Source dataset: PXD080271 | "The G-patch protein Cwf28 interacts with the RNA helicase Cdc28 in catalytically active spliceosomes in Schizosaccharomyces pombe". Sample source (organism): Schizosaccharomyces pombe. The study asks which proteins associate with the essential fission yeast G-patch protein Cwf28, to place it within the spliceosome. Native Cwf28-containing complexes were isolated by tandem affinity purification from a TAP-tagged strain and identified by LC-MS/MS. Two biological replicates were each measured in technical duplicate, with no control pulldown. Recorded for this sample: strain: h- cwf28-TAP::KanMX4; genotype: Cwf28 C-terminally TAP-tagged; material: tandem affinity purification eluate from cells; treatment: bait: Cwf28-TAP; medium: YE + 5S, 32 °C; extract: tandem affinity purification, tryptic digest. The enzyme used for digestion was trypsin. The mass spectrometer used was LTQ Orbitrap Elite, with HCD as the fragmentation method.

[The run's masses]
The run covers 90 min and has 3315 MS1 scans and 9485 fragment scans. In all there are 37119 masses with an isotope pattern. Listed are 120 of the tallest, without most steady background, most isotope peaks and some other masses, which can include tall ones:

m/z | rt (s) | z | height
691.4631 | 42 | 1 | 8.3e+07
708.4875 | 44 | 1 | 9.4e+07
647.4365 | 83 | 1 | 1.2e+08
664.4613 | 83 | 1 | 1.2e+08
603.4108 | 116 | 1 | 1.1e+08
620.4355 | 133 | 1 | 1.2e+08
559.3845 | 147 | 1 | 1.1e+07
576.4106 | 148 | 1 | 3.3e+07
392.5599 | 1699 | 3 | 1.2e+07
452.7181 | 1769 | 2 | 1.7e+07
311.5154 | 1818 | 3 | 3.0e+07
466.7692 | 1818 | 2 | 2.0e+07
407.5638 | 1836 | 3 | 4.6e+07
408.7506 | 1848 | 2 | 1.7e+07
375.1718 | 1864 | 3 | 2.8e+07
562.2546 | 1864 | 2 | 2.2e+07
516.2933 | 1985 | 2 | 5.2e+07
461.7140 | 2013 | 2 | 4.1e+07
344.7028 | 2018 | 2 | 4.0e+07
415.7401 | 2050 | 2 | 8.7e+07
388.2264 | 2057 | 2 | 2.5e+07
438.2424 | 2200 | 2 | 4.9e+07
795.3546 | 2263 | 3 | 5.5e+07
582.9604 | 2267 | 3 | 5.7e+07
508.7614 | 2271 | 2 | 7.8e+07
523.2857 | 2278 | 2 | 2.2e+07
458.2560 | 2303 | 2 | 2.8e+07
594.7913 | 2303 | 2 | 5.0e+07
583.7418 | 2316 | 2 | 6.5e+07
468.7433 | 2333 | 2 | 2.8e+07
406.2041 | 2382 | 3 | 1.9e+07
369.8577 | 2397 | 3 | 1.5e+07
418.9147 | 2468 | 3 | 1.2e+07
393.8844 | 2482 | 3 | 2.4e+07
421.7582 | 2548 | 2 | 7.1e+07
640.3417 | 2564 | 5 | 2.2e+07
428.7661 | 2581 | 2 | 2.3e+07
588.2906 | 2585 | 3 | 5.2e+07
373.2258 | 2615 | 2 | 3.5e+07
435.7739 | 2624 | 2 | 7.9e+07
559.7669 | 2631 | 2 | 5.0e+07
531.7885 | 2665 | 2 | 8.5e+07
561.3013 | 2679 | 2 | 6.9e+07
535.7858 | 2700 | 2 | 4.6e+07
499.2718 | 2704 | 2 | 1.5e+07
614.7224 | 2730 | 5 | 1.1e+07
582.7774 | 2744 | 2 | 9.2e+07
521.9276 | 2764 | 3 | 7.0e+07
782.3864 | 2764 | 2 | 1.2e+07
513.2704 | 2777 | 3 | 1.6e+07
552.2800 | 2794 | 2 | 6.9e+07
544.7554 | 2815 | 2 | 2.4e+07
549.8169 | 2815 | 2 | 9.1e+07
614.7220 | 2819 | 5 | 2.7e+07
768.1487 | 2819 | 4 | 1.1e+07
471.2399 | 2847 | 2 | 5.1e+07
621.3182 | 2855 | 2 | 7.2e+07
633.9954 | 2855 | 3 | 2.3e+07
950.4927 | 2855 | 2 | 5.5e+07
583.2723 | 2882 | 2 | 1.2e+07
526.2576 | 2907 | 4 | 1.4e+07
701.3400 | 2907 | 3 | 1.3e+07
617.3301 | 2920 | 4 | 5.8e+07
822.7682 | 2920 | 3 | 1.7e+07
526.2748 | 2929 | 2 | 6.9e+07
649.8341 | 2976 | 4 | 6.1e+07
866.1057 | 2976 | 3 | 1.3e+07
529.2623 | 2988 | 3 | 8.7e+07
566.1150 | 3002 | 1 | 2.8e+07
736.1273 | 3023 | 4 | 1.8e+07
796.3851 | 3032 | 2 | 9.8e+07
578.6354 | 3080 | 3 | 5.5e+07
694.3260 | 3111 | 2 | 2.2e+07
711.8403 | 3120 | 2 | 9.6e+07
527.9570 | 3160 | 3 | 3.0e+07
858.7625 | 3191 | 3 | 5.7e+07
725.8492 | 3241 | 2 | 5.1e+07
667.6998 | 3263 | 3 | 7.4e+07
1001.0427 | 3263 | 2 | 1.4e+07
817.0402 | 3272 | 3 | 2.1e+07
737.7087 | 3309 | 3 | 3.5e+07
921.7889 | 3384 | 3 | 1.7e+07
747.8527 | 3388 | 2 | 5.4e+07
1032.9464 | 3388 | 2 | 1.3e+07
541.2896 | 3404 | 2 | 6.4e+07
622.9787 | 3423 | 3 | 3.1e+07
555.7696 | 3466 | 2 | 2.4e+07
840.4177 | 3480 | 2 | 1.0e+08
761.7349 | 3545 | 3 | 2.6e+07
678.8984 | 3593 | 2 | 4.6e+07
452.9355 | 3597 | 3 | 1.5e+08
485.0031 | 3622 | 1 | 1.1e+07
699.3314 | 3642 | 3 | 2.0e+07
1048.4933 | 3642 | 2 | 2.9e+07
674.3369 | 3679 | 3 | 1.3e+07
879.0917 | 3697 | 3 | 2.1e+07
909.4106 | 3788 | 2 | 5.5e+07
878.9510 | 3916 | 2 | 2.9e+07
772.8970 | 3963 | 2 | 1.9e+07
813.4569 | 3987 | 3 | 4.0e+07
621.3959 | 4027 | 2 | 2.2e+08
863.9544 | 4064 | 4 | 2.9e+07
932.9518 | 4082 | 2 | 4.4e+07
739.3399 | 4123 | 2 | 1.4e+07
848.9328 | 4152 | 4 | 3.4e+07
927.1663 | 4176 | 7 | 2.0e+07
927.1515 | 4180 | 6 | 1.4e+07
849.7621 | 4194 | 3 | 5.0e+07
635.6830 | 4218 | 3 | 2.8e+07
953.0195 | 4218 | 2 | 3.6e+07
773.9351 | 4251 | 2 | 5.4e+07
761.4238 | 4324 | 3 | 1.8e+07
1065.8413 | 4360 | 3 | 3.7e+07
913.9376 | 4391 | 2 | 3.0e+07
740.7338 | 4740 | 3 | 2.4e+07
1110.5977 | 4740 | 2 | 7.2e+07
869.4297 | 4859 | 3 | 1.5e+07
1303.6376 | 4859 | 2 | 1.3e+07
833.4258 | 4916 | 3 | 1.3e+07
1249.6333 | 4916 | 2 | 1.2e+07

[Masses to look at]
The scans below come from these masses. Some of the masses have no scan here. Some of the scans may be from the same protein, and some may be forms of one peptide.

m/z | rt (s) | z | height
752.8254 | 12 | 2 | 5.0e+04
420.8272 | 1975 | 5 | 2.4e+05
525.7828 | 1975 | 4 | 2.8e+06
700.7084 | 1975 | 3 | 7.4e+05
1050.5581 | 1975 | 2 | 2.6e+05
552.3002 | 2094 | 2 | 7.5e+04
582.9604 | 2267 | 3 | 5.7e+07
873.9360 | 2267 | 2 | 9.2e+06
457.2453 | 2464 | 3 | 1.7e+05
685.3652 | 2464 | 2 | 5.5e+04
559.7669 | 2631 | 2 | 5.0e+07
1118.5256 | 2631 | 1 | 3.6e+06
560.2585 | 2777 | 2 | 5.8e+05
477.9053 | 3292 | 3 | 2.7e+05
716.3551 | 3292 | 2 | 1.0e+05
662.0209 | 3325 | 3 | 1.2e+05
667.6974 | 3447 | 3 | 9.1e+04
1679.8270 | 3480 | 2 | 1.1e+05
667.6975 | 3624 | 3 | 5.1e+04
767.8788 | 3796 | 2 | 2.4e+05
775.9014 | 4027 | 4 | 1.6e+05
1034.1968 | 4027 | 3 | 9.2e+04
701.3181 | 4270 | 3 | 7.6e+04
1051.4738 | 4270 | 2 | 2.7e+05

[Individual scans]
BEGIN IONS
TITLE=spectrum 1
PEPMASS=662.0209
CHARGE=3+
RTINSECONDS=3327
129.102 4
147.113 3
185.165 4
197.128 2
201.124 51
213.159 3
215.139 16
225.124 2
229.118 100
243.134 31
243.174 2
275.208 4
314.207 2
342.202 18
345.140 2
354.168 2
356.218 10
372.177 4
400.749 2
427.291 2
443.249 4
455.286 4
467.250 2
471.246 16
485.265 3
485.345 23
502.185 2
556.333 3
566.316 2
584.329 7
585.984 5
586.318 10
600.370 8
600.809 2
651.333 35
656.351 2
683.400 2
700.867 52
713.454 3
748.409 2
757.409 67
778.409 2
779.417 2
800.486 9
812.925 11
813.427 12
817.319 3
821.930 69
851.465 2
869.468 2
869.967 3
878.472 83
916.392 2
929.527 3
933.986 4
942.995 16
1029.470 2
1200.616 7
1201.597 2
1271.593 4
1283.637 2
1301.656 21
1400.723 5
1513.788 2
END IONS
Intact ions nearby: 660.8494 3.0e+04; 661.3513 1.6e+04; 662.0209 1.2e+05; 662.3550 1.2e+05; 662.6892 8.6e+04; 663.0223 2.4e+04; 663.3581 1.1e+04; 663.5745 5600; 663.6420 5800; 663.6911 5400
Match: VEIELVTN(-nh3)SSESLDPIKK
Reliability: leaning
Marked peaks:
129.102  y1-18
147.113  y1
185.165  int(LV-28)
201.124  a2
213.159  int(LV)
215.139  int(EI-28)
225.124  int(EI-18)
229.118  b2
243.134  int(EI)
243.174  y4^2+
275.208  y2
314.207  a3
342.202  b3
354.168  int(EIE-18)
356.218  int(IEL)
372.177  int(EIE)
400.749  y7^2+
443.249  a4
455.286  int(IELV)
471.246  b4
485.345  y4
556.333  a5
566.316  b5-18
584.329  b5
585.984  y16^3+
600.370  y5
600.809  y11^2+
651.333  y12^2+
656.351  prec-17^3+
683.400  b6
700.867  y13^2+
713.454  y6
748.409  y14-18^2+
757.409  y14^2+
800.486  y7
812.925  y15-18^2+
813.427  y15-18^2+ M+1
821.930  y15^2+
869.468  y16-18^2+
869.967  y16-17^2+
878.472  y16^2+
929.527  y8
933.986  y17-18^2+
942.995  y17^2+
1200.616  y11
1271.593  b12
1283.637  y12-18
1301.656  y12
1400.723  y13

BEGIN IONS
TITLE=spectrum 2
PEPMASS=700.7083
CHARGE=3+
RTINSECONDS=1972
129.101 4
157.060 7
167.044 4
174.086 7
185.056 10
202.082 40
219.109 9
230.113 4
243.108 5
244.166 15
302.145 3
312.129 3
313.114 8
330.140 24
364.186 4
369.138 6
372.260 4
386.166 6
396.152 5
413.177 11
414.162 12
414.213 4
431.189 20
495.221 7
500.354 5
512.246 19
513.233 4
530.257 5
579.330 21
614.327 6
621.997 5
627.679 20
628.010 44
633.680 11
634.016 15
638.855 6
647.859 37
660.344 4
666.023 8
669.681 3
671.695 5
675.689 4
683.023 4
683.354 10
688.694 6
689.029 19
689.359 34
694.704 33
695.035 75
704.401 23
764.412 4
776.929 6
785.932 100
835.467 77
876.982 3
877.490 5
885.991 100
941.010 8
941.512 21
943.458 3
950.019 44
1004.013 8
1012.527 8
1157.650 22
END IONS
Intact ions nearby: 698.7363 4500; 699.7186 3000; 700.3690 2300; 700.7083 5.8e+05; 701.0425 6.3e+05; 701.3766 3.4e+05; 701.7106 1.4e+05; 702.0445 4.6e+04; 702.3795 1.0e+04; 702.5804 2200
Match: SNQTVYIHPSSSVAEKKPK
Reliability: confident
Marked peaks:
129.101  y1-18
174.086  a2
185.056  b2-17
202.082  b2
230.113  int(QT)
243.108  int(NQ)
244.166  y2
302.145  a3
312.129  b3-18
313.114  b3-17
330.140  b3
364.186  int(TVY)
372.260  y3
413.177  b4-18
414.162  b4-17
414.213  int(YIH)
431.189  b4
500.354  y4
512.246  b5-18
513.233  b5-17
530.257  b5
579.330  y11^2+
633.680  y17^3+
634.016  y17^3+ M+1
638.855  y12-18^2+
647.859  y12^2+
671.695  y18^3+
694.704  prec-18^3+
695.035  prec-17^3+
704.401  y13^2+
776.929  y14-18^2+
785.932  y14^2+
835.467  y15^2+
876.982  y16-18^2+
877.490  y16-18^2+ M+1
885.991  y16^2+
941.010  y17-18^2+
941.512  y17-17^2+
943.458  b8
950.019  y17^2+
1157.650  y11

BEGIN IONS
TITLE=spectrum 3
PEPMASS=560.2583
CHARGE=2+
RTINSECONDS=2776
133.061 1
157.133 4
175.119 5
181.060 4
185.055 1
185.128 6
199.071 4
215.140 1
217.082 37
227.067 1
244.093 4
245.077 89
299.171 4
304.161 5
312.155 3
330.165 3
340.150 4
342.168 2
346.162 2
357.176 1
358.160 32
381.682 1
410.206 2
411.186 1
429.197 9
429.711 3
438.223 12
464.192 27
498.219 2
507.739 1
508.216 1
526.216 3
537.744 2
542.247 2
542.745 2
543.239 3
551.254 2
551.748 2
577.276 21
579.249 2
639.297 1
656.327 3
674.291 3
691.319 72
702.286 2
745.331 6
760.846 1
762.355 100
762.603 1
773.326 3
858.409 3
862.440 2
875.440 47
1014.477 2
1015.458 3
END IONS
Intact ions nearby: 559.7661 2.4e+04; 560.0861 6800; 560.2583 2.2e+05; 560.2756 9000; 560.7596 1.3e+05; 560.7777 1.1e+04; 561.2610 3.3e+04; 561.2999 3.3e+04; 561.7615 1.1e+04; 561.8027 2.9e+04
Match: DQ(deam)LANLC(cam)ER
Reliability: confident
Marked peaks:
157.133  int(LA-28)
175.119  y1
185.128  int(LA)
217.082  a2
227.067  b2-18
245.077  b2
299.171  int(LAN)
304.161  y2
330.165  a3
340.150  b3-18
346.162  y5^2+
358.160  b3
381.682  y6^2+
411.186  b4-18
429.197  b4
429.711  y7-17^2+
438.223  y7^2+
464.192  y3
526.216  b5-17
543.239  b5
551.254  prec-18^2+
551.748  prec-17^2+
577.276  y4
639.297  b6-17
656.327  b6
674.291  y5-17
691.319  y5
745.331  y6-17
762.355  y6
858.409  y7-17
875.440  y7

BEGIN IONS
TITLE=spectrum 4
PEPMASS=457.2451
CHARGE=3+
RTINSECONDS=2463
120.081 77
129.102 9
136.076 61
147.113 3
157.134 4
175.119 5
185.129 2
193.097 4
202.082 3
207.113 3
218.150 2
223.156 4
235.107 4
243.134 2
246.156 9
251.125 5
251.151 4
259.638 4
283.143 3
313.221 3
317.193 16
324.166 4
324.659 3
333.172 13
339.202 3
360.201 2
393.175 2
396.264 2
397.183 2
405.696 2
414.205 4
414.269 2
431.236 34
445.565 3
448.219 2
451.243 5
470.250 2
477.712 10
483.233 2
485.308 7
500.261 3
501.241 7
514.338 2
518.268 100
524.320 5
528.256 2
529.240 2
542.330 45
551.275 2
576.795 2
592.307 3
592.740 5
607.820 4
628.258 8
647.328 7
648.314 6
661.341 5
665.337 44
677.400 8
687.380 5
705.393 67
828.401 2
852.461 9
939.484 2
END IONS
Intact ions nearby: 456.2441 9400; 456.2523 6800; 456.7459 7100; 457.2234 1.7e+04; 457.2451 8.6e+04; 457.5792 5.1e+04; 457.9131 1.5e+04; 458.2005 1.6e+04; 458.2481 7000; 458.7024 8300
Match: KAITAGYFSNAAR
Reliability: confident
Marked peaks:
120.081  imm F
136.076  imm Y
157.134  int(AI-28)
175.119  y1
185.129  int(AI)
202.082  int(SN)
207.113  int(FS-28)
235.107  int(FS)
246.156  y2
251.125  y5-17^2+
259.638  y5^2+
313.221  b3
317.193  y3
324.166  y6-18^2+
324.659  y6-17^2+
333.172  y6^2+
393.175  int(TAGY)
396.264  b4-18
405.696  y7-18^2+
414.205  y4-17
414.269  b4
431.236  y4
451.243  prec-18^3+
470.250  b9^2+
485.308  b5
500.261  y5-18
501.241  y5-17
514.338  a6
518.268  y5
524.320  b6-18
542.330  b6
576.795  y11-18^2+
647.328  y6-18
648.314  y6-17
665.337  y6
677.400  a7
687.380  b7-18
705.393  b7
828.401  y7
852.461  b8

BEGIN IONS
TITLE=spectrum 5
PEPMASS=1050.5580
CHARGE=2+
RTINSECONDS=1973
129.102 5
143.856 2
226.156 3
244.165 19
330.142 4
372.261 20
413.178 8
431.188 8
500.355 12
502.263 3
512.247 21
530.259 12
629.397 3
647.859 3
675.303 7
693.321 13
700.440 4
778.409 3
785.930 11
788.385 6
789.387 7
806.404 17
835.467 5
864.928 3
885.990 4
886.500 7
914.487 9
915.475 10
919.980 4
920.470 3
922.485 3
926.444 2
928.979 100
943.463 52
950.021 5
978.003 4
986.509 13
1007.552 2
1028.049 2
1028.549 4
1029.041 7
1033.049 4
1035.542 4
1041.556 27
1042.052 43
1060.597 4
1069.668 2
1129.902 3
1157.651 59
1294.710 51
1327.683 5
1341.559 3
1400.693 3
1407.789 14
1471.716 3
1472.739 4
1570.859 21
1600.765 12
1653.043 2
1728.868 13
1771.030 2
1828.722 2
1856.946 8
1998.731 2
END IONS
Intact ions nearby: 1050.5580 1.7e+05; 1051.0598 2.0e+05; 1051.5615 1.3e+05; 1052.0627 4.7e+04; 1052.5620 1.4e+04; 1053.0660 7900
Same neutral mass as scan 2, in a different charge state and at about the same time. The peaks in common include that scan's y3, y4, y11, y12^2+, y14^2+, y15^2+, y16^2+ and y17^2+.
Match: SNQTVYIHPSSSVAEKKPK
Reliability: confident
Marked peaks:
129.102  y1-18
226.156  y2-18
244.165  y2
330.142  b3
372.261  y3
413.178  b4-18
431.188  b4
500.355  y4
502.263  a5
512.247  b5-18
530.259  b5
629.397  y5
647.859  y12^2+
675.303  b6-18
693.321  b6
700.440  y6
778.409  a7
785.930  y14^2+
806.404  b7
835.467  y15^2+
864.928  b16^2+
885.990  y16^2+
919.980  b17-18^2+
920.470  b17-17^2+
926.444  b8-17
928.979  b17^2+
943.463  b8
950.021  y17^2+
1041.556  prec-18^2+
1042.052  prec-17^2+
1060.597  y10
1157.651  y11
1294.710  y12
1407.789  y13
1471.716  b14
1570.859  y14
1600.765  b15
1728.868  b16
1856.946  b17

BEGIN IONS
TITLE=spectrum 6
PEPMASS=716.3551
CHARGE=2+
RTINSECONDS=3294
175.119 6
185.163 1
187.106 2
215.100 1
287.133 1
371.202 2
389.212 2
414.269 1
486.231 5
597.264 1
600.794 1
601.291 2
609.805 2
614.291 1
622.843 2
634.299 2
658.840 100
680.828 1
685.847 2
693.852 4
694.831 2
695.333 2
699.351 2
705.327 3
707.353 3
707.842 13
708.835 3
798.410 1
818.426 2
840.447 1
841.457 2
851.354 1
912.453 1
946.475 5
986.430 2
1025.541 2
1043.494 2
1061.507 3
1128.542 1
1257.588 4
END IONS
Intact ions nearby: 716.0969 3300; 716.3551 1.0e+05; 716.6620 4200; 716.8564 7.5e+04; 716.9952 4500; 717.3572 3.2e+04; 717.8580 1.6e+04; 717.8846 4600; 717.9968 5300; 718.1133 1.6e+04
Match: DVRDQLANLCER
Reliability: confident
Marked peaks:
175.119  y1
187.106  a2
215.100  b2
287.133  y2-17
371.202  b3
486.231  b4
597.264  b5-17
600.794  y10-17^2+
601.291  y10-17^2+ M+1
614.291  b5
634.299  y5
658.840  y11^2+
705.327  y6
707.353  prec-18^2+
707.842  prec-17^2+
798.410  b7
818.426  y7
912.453  b8
946.475  y8
1025.541  b9
1043.494  y9-18
1061.507  y9
1128.542  b10
1257.588  b11

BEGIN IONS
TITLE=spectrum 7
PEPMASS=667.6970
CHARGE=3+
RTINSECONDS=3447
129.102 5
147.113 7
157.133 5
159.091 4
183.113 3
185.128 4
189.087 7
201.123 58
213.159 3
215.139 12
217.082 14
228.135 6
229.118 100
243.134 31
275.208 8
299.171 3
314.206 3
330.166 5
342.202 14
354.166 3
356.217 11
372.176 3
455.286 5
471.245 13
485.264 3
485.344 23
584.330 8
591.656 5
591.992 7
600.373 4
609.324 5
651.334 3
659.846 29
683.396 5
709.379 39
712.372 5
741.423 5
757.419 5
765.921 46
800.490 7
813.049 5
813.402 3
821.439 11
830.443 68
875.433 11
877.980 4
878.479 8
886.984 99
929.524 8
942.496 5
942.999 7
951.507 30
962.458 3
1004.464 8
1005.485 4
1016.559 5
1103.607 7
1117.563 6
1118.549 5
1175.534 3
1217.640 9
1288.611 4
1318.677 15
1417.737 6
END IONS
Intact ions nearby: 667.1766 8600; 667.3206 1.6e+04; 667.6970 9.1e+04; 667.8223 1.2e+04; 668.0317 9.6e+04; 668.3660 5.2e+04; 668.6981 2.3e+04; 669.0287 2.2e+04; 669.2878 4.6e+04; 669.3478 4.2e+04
Match: VEIELVTNSSESLDPIKK
Reliability: confident
Marked peaks:
129.102  y1-18
147.113  y1
189.087  int(SE-28)
201.123  a2
213.159  int(LV)
215.139  int(EI-28)
217.082  int(SE)
229.118  b2
243.134  int(EI)
275.208  y2
314.206  a3
330.166  int(ESL)
342.202  b3
354.166  int(EIE-18)
356.217  int(IEL)
372.176  int(EIE)
455.286  int(IELV)
471.245  b4
485.264  int(EIEL)
485.344  y4
584.330  b5
591.656  y16^3+
591.992  y16^3+ M+1
600.373  y5
609.324  y11^2+
651.334  y12-17^2+
659.846  y12^2+
683.396  b6
709.379  y13^2+
757.419  y14-17^2+
765.921  y14^2+
800.490  y7
821.439  y15-18^2+
830.443  y15^2+
877.980  y16-18^2+
878.479  y16-17^2+
886.984  y16^2+
929.524  y8
942.496  y17-18^2+
942.999  y17-17^2+
951.507  y17^2+
1016.559  y9
1103.607  y10
1217.640  y11
1288.611  b12
1318.677  y12
1417.737  y13

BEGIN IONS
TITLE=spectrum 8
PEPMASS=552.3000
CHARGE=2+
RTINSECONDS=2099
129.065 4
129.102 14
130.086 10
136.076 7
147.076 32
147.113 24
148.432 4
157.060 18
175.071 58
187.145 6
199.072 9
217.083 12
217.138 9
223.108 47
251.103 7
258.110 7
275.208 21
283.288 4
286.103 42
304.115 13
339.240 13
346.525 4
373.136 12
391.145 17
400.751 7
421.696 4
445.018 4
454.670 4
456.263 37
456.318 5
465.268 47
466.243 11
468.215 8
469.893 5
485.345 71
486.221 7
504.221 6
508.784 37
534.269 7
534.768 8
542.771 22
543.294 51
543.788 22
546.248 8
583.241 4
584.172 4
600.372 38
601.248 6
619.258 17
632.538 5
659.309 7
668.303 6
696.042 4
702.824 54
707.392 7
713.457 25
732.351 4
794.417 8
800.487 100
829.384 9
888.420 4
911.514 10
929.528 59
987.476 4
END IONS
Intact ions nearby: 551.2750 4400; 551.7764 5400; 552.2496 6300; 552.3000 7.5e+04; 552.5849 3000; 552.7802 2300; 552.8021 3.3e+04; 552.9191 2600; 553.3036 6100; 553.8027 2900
Compared with scan 7, this peptide measures about 897.48 Da lighter. Recurring here: scan 7's y1, y2, y4, y5, y7 and y8.
Match: SSESLDPIKK
Reliability: confident
Marked peaks:
129.102  y1-18
130.086  y1-17
147.076  a2
147.113  y1
157.060  b2-18
175.071  b2
199.072  int(SE-18)
217.083  int(SE)
275.208  y2
286.103  b3-18
304.115  b3
339.240  int(PIK)
373.136  b4-18
391.145  b4
400.751  y7^2+
456.263  y8-18^2+
465.268  y8^2+
485.345  y4
486.221  b5-18
508.784  y9^2+
543.294  prec-18^2+
543.788  prec-17^2+
600.372  y5
601.248  b6-18
619.258  b6
713.457  y6
800.487  y7
911.514  y8-18
929.528  y8

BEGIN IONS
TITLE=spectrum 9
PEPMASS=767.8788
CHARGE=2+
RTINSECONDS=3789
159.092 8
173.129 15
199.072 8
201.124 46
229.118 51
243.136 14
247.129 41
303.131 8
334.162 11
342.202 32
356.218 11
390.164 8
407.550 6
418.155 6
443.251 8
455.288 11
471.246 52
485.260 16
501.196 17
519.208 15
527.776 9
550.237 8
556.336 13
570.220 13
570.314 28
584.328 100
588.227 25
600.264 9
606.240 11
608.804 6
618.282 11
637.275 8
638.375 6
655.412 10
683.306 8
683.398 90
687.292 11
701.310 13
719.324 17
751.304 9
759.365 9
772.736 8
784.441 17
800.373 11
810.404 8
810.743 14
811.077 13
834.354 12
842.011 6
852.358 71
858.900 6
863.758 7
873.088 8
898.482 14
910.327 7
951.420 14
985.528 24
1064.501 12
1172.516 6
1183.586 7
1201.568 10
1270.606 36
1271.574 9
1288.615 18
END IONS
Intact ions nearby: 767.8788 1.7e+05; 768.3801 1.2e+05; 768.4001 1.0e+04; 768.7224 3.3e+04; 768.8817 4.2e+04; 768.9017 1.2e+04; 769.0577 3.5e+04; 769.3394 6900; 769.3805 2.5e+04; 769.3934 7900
Relative to scan 7, this peptide measures about 466.33 Da lighter. Recurring here: that scan's b2, b3, b4, b5, b6 and b12. Moved by the same mass: that scan's y7 to 334.162 (y3 here), y9 to 550.237 (y5 here), y10 to 637.275 (y6 here), y11 to 751.304 (y7 here), y12 to 852.358 (y8 here).
Match: VEIELVTNSSESLD
Reliability: confident
Marked peaks:
201.124  a2
229.118  b2
243.136  int(EI)
247.129  y2
303.131  int(TNS)
334.162  y3
342.202  b3
356.218  int(IEL)
390.164  int(TNSS)
418.155  int(NSSE)
443.251  a4
455.288  int(IELV)
471.246  b4
485.260  int(EIEL)
550.237  y5
556.336  a5
584.328  b5
637.275  y6
683.398  b6
751.304  y7
759.365  prec-17^2+
784.441  b7
834.354  y8-18
852.358  y8
898.482  b8
951.420  y9
985.528  b9
1064.501  y10
1183.586  b11-18
1270.606  b12-18
1288.615  b12

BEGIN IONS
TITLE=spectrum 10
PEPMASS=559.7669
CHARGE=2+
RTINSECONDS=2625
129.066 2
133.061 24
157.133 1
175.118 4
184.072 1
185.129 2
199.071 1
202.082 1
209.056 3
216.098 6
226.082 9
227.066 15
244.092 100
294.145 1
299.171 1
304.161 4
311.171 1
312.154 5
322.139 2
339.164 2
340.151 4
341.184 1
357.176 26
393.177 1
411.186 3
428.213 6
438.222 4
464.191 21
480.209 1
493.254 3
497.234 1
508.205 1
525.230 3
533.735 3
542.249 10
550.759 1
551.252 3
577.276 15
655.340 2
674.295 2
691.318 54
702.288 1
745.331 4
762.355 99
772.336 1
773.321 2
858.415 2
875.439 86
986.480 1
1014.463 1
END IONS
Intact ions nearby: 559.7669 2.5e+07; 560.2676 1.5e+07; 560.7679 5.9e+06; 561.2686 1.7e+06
Relative to scan 3, this peptide measures about 0.98 Da lighter. Shared peaks include that scan's y1, y2, y3, y4, y5, y6, y7 and y7^2+. Shifted by that mass: scan 3's b2 to 244.092, b3 to 357.176, b4 to 428.213, b6 to 655.340.
Match: DQLANLC(cam)ER
Reliability: confident
Marked peaks:
157.133  int(LA-28)
175.118  y1
185.129  int(LA)
216.098  a2
226.082  b2-18
227.066  b2-17
244.092  b2
299.171  int(LAN)
304.161  y2
339.164  b3-18
340.151  b3-17
357.176  b3
411.186  b4-17
428.213  b4
438.222  y7^2+
464.191  y3
525.230  b5-17
550.759  prec-18^2+
551.252  prec-17^2+
577.276  y4
655.340  b6
674.295  y5-17
691.318  y5
745.331  y6-17
762.355  y6
858.415  y7-17
875.439  y7
986.480  y8-17

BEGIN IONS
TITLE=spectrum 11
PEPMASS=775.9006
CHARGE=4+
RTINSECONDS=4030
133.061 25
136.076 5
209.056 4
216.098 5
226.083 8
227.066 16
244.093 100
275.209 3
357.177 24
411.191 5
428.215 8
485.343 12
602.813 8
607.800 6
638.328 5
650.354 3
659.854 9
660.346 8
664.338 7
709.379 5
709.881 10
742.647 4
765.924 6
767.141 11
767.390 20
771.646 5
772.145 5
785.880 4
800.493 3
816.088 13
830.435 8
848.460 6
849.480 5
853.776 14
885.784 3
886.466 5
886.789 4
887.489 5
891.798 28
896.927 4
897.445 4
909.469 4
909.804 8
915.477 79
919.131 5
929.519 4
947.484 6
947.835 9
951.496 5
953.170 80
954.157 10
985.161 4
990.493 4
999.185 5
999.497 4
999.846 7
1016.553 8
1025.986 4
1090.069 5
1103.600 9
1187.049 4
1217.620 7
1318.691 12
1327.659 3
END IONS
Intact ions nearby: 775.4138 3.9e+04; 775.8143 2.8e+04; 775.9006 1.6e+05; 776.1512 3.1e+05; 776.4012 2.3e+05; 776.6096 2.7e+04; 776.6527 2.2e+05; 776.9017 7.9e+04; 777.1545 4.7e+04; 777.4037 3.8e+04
Against scan 7, the neutral mass is about 1099.50 Da heavier. The peaks in common include scan 7's y10, y11, y12, y12^2+, y13^2+, y14^2+, y15^2+ and y17^2+.
Match: DQLANLC(cam)ERVEIELVTNSSESLDPIKK
Reliability: confident
Marked peaks:
216.098  a2
226.083  b2-18
227.066  b2-17
244.093  b2
275.209  y2
357.177  b3
411.191  b4-17
428.215  b4
485.343  y4
659.854  y12^2+
709.379  y13^2+
765.924  y14^2+
771.646  prec-17^4+
785.880  b13^2+
800.493  y7
816.088  y21^3+
830.435  y15^2+
853.776  y22^3+
891.798  y23^3+
915.477  y24^3+
929.519  y8
951.496  y17^2+
953.170  y25^3+
990.493  b17-18^2+
999.497  b17^2+
1016.553  y9
1103.600  y10
1217.620  y11
1318.691  y12

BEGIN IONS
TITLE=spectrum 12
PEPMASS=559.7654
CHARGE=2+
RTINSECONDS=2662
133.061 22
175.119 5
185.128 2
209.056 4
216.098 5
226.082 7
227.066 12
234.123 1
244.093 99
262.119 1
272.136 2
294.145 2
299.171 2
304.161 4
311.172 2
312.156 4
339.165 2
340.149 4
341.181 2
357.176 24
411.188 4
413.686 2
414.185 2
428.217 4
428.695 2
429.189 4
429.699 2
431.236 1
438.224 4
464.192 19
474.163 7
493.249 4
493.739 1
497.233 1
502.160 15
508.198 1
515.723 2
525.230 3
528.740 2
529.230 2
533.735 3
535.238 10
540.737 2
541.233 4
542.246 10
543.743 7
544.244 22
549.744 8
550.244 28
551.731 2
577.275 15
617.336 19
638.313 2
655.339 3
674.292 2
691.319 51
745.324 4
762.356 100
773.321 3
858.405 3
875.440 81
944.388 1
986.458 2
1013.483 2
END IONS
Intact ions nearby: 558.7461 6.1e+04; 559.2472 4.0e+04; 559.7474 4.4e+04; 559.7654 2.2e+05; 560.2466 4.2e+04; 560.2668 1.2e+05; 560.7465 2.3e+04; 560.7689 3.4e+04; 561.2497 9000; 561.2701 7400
Same precursor as scan 10. Recurring here: that scan's y1, y2, y3, y4, y5, y6, y7 and y7^2+.
Match: DQLANLC(cam)ER
Reliability: confident
Marked peaks:
175.119  y1
185.128  int(LA)
216.098  a2
226.082  b2-18
227.066  b2-17
244.093  b2
299.171  int(LAN)
304.161  y2
339.165  b3-18
340.149  b3-17
357.176  b3
411.188  b4-17
428.217  b4
438.224  y7^2+
464.192  y3
493.249  y8-18^2+
493.739  y8-17^2+
525.230  b5-17
577.275  y4
638.313  b6-17
655.339  b6
674.292  y5-17
691.319  y5
745.324  y6-17
762.356  y6
858.405  y7-17
875.440  y7

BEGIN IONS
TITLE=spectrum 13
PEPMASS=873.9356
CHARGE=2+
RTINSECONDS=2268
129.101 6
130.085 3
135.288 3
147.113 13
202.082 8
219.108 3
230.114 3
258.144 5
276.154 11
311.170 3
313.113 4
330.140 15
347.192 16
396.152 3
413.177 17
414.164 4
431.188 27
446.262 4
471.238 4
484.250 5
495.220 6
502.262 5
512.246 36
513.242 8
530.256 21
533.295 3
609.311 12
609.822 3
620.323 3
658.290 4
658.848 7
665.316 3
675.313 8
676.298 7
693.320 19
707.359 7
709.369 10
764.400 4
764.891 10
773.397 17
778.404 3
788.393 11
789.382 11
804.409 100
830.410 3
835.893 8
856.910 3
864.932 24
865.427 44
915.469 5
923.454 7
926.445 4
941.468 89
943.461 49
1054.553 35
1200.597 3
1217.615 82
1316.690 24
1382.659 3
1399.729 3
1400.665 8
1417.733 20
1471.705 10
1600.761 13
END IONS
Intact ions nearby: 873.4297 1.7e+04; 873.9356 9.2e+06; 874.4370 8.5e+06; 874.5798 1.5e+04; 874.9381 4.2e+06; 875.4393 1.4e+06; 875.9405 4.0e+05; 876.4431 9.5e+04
Compared with scan 5, this peptide measures about 353.24 Da lighter. Recurring here: scan 5's b3, b4, b5, b6, b8, b14 and b15. Moved by the same mass: that scan's y4 to 147.113 (y1 here), y5 to 276.154 (y2 here), y6 to 347.192 (y3 here), y10 to 707.359 (y7 here), y11 to 804.409 (y8 here).
Match: SNQTVYIHPSSSVAEK
Reliability: confident
Marked peaks:
129.101  y1-18
130.085  y1-17
147.113  y1
202.082  b2
230.114  int(QT)
258.144  y2-18
276.154  y2
313.113  b3-17
330.140  b3
347.192  y3
413.177  b4-18
414.164  b4-17
431.188  b4
446.262  y4
471.238  y9^2+
502.262  a5
512.246  b5-18
530.256  b5
533.295  y5
609.311  y11^2+
620.323  y6
658.848  y12^2+
675.313  b6-18
676.298  b6-17
693.320  b6
707.359  y7
709.369  y13^2+
764.400  y14-18^2+
764.891  y14-17^2+
773.397  y14^2+
788.393  b7-18
789.382  b7-17
804.409  y8
864.932  prec-18^2+
865.427  prec-17^2+
915.469  a8
923.454  y9-18
941.468  y9
943.461  b8
1054.553  y10
1200.597  y11-17
1217.615  y11
1316.690  y12
1382.659  b13-18
1399.729  y13-18
1417.733  y13
1471.705  b14
1600.761  b15

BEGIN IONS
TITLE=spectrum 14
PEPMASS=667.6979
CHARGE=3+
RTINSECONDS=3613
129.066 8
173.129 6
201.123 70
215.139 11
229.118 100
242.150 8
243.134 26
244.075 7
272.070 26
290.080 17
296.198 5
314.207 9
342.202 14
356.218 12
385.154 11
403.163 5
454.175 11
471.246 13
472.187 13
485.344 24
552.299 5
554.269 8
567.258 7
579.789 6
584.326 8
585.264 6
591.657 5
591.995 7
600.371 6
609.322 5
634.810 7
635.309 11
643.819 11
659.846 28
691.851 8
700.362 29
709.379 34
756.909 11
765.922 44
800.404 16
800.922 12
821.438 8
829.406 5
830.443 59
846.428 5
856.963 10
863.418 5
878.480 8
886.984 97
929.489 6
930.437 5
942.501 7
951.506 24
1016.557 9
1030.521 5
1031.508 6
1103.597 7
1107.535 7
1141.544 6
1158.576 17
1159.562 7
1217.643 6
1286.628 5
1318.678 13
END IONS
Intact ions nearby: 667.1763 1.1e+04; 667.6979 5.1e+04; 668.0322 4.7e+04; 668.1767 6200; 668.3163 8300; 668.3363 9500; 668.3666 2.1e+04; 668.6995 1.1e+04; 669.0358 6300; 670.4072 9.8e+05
Same precursor as scan 7, but 3 min later. Shared peaks include that scan's y12, y12^2+, y13^2+, y14^2+, y15^2+, y16^2+, y16^3+ and y17^2+.
Match: VEIELVTNSSESLDPIKK
Reliability: confident
Marked peaks:
201.123  a2
215.139  int(EI-28)
229.118  b2
243.134  int(EI)
314.207  a3
342.202  b3
356.218  int(IEL)
471.246  b4
485.344  y4
552.299  y10^2+
584.326  b5
591.657  y16^3+
591.995  y16^3+ M+1
600.371  y5
609.322  y11^2+
659.846  y12^2+
709.379  y13^2+
756.909  y14-18^2+
765.922  y14^2+
821.438  y15-18^2+
830.443  y15^2+
878.480  y16-17^2+
886.984  y16^2+
942.501  y17-18^2+
951.506  y17^2+
1016.557  y9
1103.597  y10
1217.643  y11
1318.678  y12

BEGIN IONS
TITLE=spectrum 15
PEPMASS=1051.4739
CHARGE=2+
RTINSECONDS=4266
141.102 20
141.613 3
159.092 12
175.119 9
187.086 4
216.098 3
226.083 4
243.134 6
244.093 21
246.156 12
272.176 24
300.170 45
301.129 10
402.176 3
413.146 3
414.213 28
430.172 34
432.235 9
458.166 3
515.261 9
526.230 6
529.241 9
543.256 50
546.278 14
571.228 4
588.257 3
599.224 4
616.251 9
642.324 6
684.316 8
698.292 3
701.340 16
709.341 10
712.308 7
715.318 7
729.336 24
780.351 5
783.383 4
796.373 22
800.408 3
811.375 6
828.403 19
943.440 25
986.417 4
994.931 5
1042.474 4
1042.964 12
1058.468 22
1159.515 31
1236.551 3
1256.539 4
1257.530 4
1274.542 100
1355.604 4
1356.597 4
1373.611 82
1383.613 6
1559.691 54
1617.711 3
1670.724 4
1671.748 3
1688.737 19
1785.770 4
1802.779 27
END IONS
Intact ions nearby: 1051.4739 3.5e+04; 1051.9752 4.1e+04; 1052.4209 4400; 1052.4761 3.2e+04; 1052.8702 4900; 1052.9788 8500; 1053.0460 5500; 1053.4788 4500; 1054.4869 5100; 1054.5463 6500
Match: IWNEWVDTDFSYNWAR
Reliability: confident
Marked peaks:
159.092  imm W
175.119  y1
216.098  int(NE-28)
226.083  int(NE-18)
244.093  int(NE)
246.156  y2
272.176  a2
300.170  b2
301.129  int(WN)
414.213  b3
430.172  int(WNE)
432.235  y3
515.261  a4
526.230  b4-17
529.241  int(NEWV)
543.256  b4
546.278  y4
616.251  int(WNEW)
701.340  a5
709.341  y5
712.308  b5-17
729.336  b5
780.351  y12^2+
796.373  y6
800.408  a6
811.375  b6-17
828.403  b6
986.417  y15-17^2+
994.931  y15^2+
1042.474  prec-18^2+
1042.964  prec-17^2+
1058.468  y8
1159.515  b9
1256.539  y10-18
1274.542  y10
1355.604  y11-18
1356.597  y11-17
1373.611  y11
1559.691  y12
1670.724  b13
1688.737  y13
1802.779  y14

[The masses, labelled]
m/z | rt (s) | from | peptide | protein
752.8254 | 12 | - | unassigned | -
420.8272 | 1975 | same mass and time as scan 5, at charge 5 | SNQTVYIHPSSSVAEKKPK | cdc28
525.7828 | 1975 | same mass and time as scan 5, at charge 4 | SNQTVYIHPSSSVAEKKPK | cdc28
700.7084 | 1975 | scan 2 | SNQTVYIHPSSSVAEKKPK | cdc28
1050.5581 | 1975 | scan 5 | SNQTVYIHPSSSVAEKKPK | cdc28
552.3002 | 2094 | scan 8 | SSESLDPIKK | cdc28
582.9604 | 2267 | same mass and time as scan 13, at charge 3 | SNQTVYIHPSSSVAEK | cdc28
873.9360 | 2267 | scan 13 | SNQTVYIHPSSSVAEK | cdc28
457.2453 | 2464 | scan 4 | KAITAGYFSNAAR | cdc28
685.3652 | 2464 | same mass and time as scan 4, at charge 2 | KAITAGYFSNAAR | cdc28
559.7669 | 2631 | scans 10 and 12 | DQLANLC(cam)ER | cdc28
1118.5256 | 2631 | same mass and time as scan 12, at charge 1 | DQLANLC(cam)ER | cdc28
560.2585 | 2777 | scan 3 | DQ(deam)LANLC(cam)ER | cdc28
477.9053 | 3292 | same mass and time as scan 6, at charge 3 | DVRDQLANLCER | cdc28
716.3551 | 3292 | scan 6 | DVRDQLANLCER | cdc28
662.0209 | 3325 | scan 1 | VEIELVTN(-nh3)SSESLDPIKK (uncertain) | cdc28, if the peptide is right
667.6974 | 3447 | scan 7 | VEIELVTNSSESLDPIKK | cdc28
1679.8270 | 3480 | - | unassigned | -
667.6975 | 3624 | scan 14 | VEIELVTNSSESLDPIKK | cdc28
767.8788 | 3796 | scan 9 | VEIELVTNSSESLD | cdc28
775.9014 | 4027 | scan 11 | DQLANLC(cam)ERVEIELVTNSSESLDPIKK | cdc28
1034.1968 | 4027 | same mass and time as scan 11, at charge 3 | DQLANLC(cam)ERVEIELVTNSSESLDPIKK | cdc28
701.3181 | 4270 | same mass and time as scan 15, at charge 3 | IWNEWVDTDFSYNWAR | cdc28
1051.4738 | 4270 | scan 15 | IWNEWVDTDFSYNWAR | cdc28

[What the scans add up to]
- Scans 2, 3, 4, 5, 6, 7, 8, 9, 10, 11, 12, 13, 14 and 15: 10 peptides of Pre-mRNA-splicing factor ATP-dependent RNA helicase-like protein cdc28 (cdc28, Q10752). These scans cover residues 903-918, 932-973 and 986-1004 of its 1055 residues. Scan 1 may belong here too.